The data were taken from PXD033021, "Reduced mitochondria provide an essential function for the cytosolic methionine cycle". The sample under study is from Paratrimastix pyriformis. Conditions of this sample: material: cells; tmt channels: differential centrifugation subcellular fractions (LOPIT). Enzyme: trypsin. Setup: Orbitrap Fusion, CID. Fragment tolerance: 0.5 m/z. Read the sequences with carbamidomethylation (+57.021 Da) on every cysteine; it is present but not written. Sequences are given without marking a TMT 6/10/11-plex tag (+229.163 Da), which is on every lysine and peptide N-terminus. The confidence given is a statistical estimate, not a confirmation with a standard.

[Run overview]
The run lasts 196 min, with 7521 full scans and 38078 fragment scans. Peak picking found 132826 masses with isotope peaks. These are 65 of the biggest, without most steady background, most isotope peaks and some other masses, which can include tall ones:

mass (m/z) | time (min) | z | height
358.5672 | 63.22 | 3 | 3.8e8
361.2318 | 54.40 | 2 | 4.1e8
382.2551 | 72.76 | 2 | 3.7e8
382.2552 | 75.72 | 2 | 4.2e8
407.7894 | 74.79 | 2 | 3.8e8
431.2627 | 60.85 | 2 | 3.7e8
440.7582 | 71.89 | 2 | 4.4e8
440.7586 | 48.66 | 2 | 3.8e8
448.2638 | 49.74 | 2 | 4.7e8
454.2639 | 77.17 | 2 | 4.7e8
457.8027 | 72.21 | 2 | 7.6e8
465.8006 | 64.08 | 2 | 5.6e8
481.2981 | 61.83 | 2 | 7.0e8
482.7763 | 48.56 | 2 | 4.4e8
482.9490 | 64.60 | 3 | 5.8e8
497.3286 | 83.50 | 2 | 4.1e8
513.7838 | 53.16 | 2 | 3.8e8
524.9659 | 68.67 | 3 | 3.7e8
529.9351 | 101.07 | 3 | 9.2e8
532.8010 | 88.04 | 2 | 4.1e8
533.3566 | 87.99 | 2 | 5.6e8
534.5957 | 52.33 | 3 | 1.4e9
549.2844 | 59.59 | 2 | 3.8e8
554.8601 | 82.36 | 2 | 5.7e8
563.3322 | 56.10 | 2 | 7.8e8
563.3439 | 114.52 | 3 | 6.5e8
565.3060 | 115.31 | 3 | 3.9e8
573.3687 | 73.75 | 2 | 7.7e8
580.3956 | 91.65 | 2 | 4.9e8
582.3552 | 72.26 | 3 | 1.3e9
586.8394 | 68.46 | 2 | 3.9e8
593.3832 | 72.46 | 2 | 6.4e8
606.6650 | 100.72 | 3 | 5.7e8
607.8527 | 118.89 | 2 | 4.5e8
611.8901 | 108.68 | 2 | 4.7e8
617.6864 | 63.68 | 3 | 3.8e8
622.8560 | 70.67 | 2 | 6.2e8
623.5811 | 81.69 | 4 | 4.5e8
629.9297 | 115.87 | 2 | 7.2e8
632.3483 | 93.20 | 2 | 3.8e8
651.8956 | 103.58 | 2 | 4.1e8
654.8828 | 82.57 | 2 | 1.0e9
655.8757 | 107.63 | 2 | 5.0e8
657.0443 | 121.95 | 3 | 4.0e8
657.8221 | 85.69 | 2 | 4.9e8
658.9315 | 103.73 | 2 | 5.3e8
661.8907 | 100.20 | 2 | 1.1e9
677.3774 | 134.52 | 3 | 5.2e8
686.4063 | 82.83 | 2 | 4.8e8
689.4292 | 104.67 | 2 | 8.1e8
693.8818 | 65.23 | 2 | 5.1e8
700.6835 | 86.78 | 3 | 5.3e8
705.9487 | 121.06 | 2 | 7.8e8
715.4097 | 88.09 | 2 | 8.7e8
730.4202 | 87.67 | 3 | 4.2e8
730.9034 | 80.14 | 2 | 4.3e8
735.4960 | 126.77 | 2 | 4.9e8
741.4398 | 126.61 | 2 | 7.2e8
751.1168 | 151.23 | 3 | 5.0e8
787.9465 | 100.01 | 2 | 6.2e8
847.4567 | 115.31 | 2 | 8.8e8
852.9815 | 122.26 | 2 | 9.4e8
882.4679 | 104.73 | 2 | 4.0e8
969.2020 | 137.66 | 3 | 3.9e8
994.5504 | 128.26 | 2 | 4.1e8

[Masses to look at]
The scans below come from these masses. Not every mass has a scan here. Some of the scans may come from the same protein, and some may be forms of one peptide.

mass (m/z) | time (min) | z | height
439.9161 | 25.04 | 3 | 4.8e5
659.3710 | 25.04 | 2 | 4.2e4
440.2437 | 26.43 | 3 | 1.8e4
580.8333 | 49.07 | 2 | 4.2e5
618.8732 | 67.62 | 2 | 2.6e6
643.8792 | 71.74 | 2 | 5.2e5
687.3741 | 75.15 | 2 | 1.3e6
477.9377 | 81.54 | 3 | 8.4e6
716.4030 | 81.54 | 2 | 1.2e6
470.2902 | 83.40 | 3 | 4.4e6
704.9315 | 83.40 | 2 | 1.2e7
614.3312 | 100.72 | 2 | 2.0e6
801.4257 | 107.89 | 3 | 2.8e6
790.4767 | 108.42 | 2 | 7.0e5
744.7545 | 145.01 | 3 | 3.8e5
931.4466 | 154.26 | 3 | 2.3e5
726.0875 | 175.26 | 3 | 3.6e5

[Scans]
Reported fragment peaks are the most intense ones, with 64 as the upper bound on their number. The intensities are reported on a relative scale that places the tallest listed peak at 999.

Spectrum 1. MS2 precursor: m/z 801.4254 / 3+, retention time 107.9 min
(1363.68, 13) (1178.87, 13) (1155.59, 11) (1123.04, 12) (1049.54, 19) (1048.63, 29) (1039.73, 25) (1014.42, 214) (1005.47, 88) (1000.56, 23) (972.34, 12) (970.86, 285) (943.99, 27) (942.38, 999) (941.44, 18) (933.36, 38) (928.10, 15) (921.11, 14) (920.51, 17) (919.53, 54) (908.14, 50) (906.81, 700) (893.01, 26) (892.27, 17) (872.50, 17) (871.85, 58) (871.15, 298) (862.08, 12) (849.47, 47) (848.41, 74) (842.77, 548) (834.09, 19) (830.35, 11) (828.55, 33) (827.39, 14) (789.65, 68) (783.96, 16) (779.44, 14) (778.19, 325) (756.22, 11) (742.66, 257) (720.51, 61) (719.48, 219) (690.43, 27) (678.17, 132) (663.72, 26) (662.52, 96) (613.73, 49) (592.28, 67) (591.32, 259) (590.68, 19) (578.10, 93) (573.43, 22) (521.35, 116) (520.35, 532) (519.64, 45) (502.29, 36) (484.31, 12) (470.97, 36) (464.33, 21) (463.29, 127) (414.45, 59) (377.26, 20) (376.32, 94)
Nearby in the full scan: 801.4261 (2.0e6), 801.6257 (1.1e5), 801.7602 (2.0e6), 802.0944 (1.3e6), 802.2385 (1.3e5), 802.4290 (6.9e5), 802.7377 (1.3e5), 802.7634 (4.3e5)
Peptide call: FLAEHLVDAEEAEGAAGSK, 0.99
Annotated peaks: 376.32 is y1 | 414.45 is b5^2+ | 463.29 is y2 | 464.33 is y2 M+1 | 470.97 is b6^2+ | 502.29 is y3-18 | 520.35 is y3 | 521.35 is y3 M+1 | 573.43 is y4-18 | 578.10 is b8^2+ | 591.32 is y4 | 592.28 is y4 M+1 | 662.52 is y5 | 678.17 is b10^2+ | 690.43 is b4 | 719.48 is y6 | 720.51 is y6 M+1 | 742.66 is b11^2+ | 778.19 is b12^2+ | 842.77 is b13^2+ | 871.15 is b14^2+ | 906.81 is b15^2+ | 919.53 is y8 | 920.51 is y8 M+1 | 942.38 is b16^2+ | 970.86 is b17^2+ | 1014.42 is b18^2+ | 1039.73 is b7 | 1048.63 is y9 | 1049.54 is y9 M+1 | 1363.68 is y12

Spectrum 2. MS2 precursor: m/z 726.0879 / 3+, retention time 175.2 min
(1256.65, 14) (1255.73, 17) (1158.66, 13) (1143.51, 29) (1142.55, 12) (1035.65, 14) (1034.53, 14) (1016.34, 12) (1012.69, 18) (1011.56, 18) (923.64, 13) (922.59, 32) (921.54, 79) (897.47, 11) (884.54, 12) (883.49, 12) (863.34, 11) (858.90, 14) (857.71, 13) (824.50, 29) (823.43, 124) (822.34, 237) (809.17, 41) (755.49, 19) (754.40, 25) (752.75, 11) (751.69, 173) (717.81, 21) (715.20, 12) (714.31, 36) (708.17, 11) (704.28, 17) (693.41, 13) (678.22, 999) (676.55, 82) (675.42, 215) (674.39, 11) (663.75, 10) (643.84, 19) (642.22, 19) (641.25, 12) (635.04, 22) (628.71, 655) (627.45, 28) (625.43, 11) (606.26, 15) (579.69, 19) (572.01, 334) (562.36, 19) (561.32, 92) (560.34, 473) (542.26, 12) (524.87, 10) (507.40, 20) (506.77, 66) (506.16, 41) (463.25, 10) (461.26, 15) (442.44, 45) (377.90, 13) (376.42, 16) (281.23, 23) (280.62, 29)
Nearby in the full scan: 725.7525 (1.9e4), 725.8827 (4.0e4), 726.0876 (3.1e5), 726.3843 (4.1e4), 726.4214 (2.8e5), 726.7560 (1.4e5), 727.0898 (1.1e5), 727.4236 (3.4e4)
Peptide call: AINLLEQMLVFDPSK, 0.99
Annotated peaks: 280.62 is y3^2+ | 442.44 is b6^2+ | 506.77 is b7^2+ | 560.34 is y3 | 561.32 is y3 M+1 | 572.01 is b8^2+ | 628.71 is b9^2+ | 675.42 is y4 | 676.55 is y4 M+1 | 678.22 is b10^2+ | 751.69 is b11^2+ | 754.40 is b5 | 809.17 is b12^2+ | 822.34 is y5 | 823.43 is y5 M+1 | 921.54 is y6 | 922.59 is y6 M+1

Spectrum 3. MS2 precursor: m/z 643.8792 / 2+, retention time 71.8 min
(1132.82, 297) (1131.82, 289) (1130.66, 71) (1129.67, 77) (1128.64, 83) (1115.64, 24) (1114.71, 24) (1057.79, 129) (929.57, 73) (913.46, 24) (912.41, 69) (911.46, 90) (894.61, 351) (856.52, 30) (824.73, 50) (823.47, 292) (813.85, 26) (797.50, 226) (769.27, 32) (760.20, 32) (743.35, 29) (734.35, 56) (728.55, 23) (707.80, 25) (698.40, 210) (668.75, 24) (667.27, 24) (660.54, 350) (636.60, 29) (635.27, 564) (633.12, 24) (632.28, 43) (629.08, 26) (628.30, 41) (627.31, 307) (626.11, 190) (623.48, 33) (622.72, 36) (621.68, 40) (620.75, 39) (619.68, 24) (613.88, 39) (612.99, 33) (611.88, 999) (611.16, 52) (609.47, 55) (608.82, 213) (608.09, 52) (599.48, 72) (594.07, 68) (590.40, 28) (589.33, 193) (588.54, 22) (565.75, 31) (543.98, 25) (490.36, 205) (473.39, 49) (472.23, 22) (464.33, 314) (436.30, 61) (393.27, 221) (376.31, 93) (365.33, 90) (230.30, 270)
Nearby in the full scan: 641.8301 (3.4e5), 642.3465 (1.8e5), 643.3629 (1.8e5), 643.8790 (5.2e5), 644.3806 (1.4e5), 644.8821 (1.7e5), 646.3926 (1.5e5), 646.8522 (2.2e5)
Peptide call: YAYAVNK, 0.99
Annotated peaks: 365.33 is a1 | 376.31 is y1 | 393.27 is b1 | 436.30 is a2 | 464.33 is b2 | 473.39 is y2-17 | 490.36 is y2 | 589.33 is y3 | 590.40 is y3 M+1 | 599.48 is a3 | 609.47 is b3-18 | 627.31 is b3 | 628.30 is b3 M+1 | 635.27 is precursor-18^2+ | 660.54 is y4 | 698.40 is b4 | 797.50 is b5 | 823.47 is y5 | 894.61 is y6 | 911.46 is b6

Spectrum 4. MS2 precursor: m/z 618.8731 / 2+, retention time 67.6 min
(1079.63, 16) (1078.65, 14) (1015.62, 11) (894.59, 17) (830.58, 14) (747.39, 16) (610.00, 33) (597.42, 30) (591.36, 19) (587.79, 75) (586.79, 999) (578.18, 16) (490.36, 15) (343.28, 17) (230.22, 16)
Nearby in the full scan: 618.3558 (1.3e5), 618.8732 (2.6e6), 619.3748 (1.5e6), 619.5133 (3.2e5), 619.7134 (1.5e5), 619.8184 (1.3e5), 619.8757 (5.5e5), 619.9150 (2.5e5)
Peptide call: LM(+15.99)GVTNK, 0.90
Annotated peaks: 343.28 is b1 | 591.36 is y3 | 610.00 is precursor-18^2+

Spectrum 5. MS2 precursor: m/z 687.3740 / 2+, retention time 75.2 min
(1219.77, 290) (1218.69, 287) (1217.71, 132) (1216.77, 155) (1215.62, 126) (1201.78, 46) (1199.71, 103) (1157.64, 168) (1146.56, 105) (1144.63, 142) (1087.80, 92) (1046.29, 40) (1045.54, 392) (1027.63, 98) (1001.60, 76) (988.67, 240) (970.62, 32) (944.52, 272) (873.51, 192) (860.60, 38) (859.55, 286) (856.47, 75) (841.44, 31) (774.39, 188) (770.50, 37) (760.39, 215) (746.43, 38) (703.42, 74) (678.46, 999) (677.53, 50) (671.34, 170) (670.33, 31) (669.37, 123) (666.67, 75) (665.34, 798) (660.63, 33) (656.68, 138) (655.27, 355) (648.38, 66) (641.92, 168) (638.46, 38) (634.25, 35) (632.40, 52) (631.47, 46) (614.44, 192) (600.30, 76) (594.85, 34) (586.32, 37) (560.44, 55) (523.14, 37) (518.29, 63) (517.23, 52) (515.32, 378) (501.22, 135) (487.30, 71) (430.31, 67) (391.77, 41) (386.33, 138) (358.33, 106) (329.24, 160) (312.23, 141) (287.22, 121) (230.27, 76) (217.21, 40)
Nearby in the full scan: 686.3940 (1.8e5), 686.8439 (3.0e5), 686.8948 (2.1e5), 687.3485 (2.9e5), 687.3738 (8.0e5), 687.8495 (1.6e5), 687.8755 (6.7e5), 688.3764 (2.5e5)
Peptide call: GVEVCVATPGR, 0.99
Annotated peaks: 287.22 is b1 | 312.23 is y3-17 | 329.24 is y3 | 358.33 is a2 | 386.33 is b2 | 430.31 is y4 | 487.30 is a3 | 501.22 is y5 | 515.32 is b3 | 586.32 is a4 | 600.30 is y6 | 614.44 is b4 | 678.46 is precursor-18^2+ | 746.43 is a5 | 760.39 is y7 | 774.39 is b5 | 841.44 is y8-18 | 856.47 is b6-17 | 859.55 is y8 | 860.60 is y8 M+1 | 873.51 is b6 | 944.52 is b7 | 970.62 is y9-18 | 988.67 is y9 | 1027.63 is b8-18 | 1045.54 is b8 | 1199.71 is b10

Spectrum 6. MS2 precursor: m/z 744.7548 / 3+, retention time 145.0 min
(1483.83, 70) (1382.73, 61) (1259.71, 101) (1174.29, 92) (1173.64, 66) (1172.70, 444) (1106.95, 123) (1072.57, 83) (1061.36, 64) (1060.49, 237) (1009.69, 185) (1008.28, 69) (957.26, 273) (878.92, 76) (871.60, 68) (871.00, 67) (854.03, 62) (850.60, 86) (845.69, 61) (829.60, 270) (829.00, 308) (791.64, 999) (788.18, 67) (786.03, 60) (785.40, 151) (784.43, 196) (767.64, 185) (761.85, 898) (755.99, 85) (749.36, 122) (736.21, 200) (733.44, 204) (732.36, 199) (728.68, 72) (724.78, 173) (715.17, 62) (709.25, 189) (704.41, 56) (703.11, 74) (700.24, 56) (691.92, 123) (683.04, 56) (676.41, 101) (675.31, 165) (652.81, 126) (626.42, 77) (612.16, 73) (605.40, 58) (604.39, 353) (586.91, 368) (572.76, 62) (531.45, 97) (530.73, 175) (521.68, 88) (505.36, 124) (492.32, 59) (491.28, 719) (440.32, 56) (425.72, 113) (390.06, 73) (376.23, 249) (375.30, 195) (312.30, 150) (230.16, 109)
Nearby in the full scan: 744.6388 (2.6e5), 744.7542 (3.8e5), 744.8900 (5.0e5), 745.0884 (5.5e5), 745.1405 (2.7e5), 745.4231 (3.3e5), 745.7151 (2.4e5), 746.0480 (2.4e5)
Peptide call: PLWGTPQYPLTPFEK, 0.99
Annotated peaks: 375.30 is y4^2+ | 376.23 is y1 | 425.72 is y5^2+ | 440.32 is b2 | 505.36 is y2 | 530.73 is y7^2+ | 586.91 is b8^2+ | 626.42 is b3 | 683.04 is b10-18^2+ | 691.92 is b10^2+ | 724.78 is y10^2+ | 732.36 is y4-17 | 733.44 is b11-18^2+ | 749.36 is y4 | 784.43 is b5 | 850.60 is y5 | 1009.69 is b7 | 1060.49 is y7 | 1061.36 is y7 M+1 | 1172.70 is b8 | 1173.64 is b8 M+1 | 1382.73 is b10 | 1483.83 is b11

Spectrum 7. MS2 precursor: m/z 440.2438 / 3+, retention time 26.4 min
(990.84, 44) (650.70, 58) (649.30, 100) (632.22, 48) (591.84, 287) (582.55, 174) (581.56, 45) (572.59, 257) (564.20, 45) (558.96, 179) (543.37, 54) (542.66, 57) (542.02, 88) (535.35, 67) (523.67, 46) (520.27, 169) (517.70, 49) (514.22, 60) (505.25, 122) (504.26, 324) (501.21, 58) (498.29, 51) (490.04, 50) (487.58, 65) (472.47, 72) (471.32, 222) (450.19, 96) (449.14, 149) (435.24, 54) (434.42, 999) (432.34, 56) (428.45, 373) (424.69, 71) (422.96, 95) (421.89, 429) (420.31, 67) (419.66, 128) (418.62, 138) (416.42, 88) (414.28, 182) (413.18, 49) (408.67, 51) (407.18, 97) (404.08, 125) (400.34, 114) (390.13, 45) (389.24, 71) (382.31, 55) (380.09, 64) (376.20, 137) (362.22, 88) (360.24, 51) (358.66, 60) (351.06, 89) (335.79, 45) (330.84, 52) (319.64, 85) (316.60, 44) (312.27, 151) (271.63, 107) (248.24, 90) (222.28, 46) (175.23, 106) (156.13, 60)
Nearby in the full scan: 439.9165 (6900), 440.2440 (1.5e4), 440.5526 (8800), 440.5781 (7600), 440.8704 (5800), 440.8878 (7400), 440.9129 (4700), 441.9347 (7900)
Peptide call: LQAQQ(+0.98)AHHR, 0.95
Annotated peaks: 175.23 is y1 | 312.27 is y2 | 335.79 is b4^2+ | 389.24 is y6^2+ | 400.34 is b5^2+ | 424.69 is y7^2+ | 434.42 is precursor-18^3+ | 449.14 is y3 | 471.32 is b2 | 472.47 is b2 M+1 | 504.26 is b7^2+ | 520.27 is y4 | 649.30 is y5

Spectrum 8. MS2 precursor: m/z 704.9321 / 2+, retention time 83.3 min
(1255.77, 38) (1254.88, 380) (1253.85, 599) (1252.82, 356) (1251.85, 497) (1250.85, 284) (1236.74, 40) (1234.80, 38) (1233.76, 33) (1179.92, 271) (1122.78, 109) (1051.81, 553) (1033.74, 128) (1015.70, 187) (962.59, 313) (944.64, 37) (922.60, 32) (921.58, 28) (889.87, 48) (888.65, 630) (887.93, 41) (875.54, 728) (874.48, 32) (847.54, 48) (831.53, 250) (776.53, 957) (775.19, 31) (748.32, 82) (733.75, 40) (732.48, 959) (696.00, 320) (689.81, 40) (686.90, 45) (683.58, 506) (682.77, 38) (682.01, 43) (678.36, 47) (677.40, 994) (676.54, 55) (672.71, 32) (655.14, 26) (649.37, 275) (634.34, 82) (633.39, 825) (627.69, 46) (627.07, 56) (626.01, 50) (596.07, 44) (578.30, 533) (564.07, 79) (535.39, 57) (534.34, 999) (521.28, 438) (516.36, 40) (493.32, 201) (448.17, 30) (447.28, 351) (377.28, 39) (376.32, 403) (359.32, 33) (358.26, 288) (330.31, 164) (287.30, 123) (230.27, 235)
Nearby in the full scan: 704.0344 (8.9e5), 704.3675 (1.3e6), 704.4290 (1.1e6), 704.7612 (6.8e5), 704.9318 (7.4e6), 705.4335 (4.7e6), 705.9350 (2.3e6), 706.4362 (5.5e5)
Peptide call: GAYGVVVSAK, 0.99
Annotated peaks: 287.30 is b1 | 330.31 is a2 | 358.26 is b2 | 376.32 is y1 | 377.28 is y1 M+1 | 447.28 is y2 | 448.17 is y2 M+1 | 493.32 is a3 | 516.36 is y3-18 | 521.28 is b3 | 534.34 is y3 | 535.39 is y3 M+1 | 578.30 is b4 | 633.39 is y4 | 634.34 is y4 M+1 | 649.37 is a5 | 677.40 is b5 | 678.36 is b5 M+1 | 696.00 is precursor-18^2+ | 732.48 is y5 | 776.53 is b6 | 831.53 is y6 | 847.54 is a7 | 875.54 is b7 | 888.65 is y7 | 944.64 is b8-18 | 962.59 is b8 | 1015.70 is b9-18 | 1033.74 is b9 or y8-18 | 1051.81 is y8 | 1122.78 is y9

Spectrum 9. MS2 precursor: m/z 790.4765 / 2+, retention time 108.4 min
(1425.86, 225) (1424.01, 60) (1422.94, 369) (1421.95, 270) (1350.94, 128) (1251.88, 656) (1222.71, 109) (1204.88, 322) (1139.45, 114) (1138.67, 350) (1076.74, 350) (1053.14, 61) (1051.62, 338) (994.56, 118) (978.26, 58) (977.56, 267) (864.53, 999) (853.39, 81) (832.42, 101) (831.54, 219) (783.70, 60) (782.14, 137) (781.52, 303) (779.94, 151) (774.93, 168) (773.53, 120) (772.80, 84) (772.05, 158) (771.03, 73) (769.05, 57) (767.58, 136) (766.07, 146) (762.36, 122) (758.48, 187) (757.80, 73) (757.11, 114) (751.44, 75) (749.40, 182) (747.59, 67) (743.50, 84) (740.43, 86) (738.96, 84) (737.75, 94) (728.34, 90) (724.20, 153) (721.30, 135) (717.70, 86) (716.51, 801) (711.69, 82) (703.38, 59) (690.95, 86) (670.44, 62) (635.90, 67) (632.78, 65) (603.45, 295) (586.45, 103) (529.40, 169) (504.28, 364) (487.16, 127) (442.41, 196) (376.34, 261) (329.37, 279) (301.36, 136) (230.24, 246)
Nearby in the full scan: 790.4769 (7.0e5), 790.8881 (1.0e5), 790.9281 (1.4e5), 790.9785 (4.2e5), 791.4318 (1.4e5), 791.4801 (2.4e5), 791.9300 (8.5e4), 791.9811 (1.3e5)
Peptide call: VLSGYDIVQK, 0.99
Annotated peaks: 301.36 is a1 | 329.37 is b1 | 376.34 is y1 | 442.41 is b2 | 504.28 is y2 | 529.40 is b3 | 586.45 is b4 | 603.45 is y3 | 716.51 is y4 | 717.70 is y4 M+1 | 749.40 is b5 | 781.52 is precursor-18^2+ | 831.54 is y5 | 832.42 is y5 M+1 | 864.53 is b6 | 977.56 is b7 | 994.56 is y6 | 1051.62 is y7 | 1076.74 is b8 | 1138.67 is y8 | 1204.88 is b9 | 1251.88 is y9

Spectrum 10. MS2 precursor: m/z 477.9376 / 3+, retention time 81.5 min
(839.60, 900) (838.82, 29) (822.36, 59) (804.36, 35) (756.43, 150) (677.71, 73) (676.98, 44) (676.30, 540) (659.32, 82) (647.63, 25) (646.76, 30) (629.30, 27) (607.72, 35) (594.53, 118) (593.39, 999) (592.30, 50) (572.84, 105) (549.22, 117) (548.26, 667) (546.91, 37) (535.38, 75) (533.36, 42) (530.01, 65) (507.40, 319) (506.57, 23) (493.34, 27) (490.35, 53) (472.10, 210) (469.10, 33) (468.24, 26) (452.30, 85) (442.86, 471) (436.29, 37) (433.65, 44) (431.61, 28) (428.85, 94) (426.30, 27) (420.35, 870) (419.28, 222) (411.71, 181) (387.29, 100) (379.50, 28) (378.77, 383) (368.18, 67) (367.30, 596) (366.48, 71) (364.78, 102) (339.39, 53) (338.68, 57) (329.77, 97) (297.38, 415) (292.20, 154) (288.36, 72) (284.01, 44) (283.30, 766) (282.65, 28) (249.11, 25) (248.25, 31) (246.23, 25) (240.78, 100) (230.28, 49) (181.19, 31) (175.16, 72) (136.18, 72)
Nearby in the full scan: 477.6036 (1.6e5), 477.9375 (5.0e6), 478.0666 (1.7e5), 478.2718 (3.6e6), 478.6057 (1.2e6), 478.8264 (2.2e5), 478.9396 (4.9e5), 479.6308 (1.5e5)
Peptide call: HLIYQEMLR, 0.99
Annotated peaks: 175.16 is y1 | 240.78 is b2^2+ | 297.38 is b3^2+ | 329.77 is y5-18^2+ | 338.68 is y5^2+ | 367.30 is b1 | 368.18 is b1 M+1 | 378.77 is b4^2+ | 419.28 is y3 | 420.35 is y6^2+ | 442.86 is b5^2+ | 452.30 is a2 | 472.10 is precursor-18^3+ | 507.40 is b6^2+ | 533.36 is y8^2+ | 548.26 is y4 | 549.22 is y4 M+1 | 572.84 is b7^2+ | 593.39 is b3 | 594.53 is b3 M+1 | 629.30 is b8^2+ | 659.32 is y5-17 | 676.30 is y5 | 756.43 is b4 | 839.60 is y6

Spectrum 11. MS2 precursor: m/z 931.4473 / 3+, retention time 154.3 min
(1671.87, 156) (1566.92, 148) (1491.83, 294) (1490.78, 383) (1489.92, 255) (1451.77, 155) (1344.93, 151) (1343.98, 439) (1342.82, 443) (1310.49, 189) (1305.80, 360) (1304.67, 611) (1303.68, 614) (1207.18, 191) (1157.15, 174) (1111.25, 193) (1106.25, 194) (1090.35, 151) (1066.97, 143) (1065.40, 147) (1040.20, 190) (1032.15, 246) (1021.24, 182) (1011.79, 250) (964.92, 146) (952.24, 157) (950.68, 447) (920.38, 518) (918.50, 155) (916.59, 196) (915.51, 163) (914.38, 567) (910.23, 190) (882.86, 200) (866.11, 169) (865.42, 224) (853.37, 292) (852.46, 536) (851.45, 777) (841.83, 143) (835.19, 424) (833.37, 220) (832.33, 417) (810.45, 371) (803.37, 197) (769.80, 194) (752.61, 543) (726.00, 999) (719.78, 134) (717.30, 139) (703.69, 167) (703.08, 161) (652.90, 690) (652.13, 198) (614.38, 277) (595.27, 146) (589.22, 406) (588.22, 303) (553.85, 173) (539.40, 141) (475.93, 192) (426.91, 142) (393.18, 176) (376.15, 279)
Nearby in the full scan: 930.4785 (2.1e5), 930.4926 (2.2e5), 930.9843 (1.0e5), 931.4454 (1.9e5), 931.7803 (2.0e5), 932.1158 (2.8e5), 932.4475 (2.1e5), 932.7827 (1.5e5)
Peptide call: DIMYVVNYDFPTCIEDYIHR, 0.90
Annotated peaks: 588.22 is y4 | 589.22 is b3 | 726.00 is y11^2+ | 752.61 is b4 | 832.33 is y6 | 833.37 is y6 M+1 | 851.45 is b5 | 852.46 is b5 M+1 | 950.68 is b6 | 1021.24 is y16^2+ | 1303.68 is y10 | 1304.67 is y10 M+1 | 1342.82 is b9 | 1343.98 is b9 M+1 | 1489.92 is b10

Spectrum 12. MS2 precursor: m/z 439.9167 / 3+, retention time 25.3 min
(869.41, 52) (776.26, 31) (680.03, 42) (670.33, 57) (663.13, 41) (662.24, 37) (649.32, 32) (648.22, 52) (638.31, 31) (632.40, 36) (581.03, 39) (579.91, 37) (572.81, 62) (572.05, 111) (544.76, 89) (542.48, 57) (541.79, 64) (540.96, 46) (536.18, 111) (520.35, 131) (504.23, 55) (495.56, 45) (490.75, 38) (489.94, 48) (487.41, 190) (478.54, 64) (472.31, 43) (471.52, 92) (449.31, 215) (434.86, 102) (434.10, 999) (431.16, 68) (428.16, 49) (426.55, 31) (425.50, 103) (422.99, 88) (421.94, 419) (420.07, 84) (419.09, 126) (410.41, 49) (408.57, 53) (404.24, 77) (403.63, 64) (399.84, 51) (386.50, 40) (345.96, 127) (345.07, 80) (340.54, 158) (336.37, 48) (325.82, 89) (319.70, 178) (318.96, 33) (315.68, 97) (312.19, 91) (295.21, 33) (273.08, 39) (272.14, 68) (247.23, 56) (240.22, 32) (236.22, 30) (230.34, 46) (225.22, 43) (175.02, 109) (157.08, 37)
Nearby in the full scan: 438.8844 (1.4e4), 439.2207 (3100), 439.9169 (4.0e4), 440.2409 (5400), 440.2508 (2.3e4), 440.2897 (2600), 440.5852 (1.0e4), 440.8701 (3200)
Relative to scan 7, the neutral mass is about 0.98 Da lighter. Recurring here: that scan's b2, b5^2+, y2, y3 and y4.
Peptide call: LQAQQAHHR, 0.99
Annotated peaks: 295.21 is y2-17 | 312.19 is y2 | 399.84 is b5^2+ | 434.10 is precursor-18^3+ | 449.31 is y3 | 471.52 is b2 | 520.35 is y4 | 542.48 is b3

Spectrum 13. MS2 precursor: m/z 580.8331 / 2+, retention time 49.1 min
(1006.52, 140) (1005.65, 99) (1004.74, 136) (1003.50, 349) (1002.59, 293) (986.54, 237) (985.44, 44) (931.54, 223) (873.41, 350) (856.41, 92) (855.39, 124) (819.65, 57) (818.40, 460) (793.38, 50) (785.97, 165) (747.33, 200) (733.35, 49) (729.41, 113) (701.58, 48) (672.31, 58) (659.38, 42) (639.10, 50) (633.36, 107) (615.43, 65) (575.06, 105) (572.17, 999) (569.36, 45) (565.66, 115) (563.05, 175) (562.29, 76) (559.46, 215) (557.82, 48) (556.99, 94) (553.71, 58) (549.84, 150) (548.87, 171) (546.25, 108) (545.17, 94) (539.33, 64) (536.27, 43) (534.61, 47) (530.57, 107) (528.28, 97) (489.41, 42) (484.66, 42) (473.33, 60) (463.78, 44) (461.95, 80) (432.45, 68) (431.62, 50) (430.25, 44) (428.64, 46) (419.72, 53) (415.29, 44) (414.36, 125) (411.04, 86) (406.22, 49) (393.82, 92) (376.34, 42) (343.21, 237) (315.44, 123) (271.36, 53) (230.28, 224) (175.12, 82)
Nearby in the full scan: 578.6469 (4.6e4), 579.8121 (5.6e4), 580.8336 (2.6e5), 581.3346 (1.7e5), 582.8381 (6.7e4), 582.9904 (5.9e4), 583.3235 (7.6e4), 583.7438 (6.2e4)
Peptide call: LANSNGSIR, 0.99
Annotated peaks: 175.12 is y1 | 343.21 is b1 | 414.36 is b2 | 528.28 is b3 | 546.25 is y5 | 572.17 is precursor-18^2+ | 615.43 is b4 | 633.36 is y6 | 729.41 is b5 | 747.33 is y7 | 818.40 is y8 | 855.39 is b7-18 | 873.41 is b7 | 986.54 is b8

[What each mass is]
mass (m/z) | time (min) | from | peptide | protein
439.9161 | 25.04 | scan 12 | LQAQQAHHR | Mitogen-activated protein kinase (A0ABQ8UNS7)
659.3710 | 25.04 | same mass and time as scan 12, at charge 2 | LQAQQAHHR | Mitogen-activated protein kinase (A0ABQ8UNS7)
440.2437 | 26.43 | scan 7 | LQAQQ(+0.98)AHHR | Mitogen-activated protein kinase (A0ABQ8UNS7)
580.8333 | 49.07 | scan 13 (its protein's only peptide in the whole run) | LANSNGSIR | Stress protein (A0ABQ8UZP3) (rests on one peptide)
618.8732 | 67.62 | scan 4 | LM(+15.99)GVTNK | Peptidyl-prolyl cis-trans isomerase (A0ABQ8US09)
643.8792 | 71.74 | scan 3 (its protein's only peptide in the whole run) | YAYAVNK | tRNA (guanine(9)-N(1))-methyltransferase (A0ABQ8UDA8) (rests on one peptide)
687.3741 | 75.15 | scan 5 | GVEVCVATPGR | RNA helicase (A0ABQ8UH38)
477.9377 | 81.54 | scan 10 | HLIYQEMLR | Mitogen-activated protein kinase (A0ABQ8UNS7)
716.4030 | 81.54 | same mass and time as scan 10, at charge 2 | HLIYQEMLR | Mitogen-activated protein kinase (A0ABQ8UNS7)
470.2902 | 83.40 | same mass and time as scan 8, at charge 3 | GAYGVVVSAK | Mitogen-activated protein kinase (A0ABQ8UNS7)
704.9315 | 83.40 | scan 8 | GAYGVVVSAK | Mitogen-activated protein kinase (A0ABQ8UNS7)
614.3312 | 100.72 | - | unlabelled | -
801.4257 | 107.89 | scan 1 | FLAEHLVDAEEAEGAAGSK | RNA helicase (A0ABQ8UH38)
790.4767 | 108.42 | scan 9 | VLSGYDIVQK | Peptidyl-prolyl cis-trans isomerase (A0ABQ8US09)
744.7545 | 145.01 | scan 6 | PLWGTPQYPLTPFEK | RNA helicase (A0ABQ8UH38)
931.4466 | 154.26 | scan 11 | DIMYVVNYDFPTCIEDYIHR | RNA helicase (A0ABQ8UH38)
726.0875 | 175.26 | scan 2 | AINLLEQMLVFDPSK | Mitogen-activated protein kinase (A0ABQ8UNS7)

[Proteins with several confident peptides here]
- Scans 1, 5, 6 and 11: 4 peptides of RNA helicase (PAPYR_6959, A0ABQ8UH38). These scans cover residues 342-356, 517-527, 632-650 and 716-735 of its 838 residues.
- Scans 2, 7, 8, 10 and 12: 4 peptides of Mitogen-activated protein kinase (PAPYR_4431, A0ABQ8UNS7). These scans cover residues 27-36, 283-297, 342-350 and 379-387 of its 495 residues.
- Scans 4 and 9: 2 peptides of Peptidyl-prolyl cis-trans isomerase (PAPYR_2271, A0ABQ8US09). These scans cover residues 44-50 and 177-186 of its 233 residues.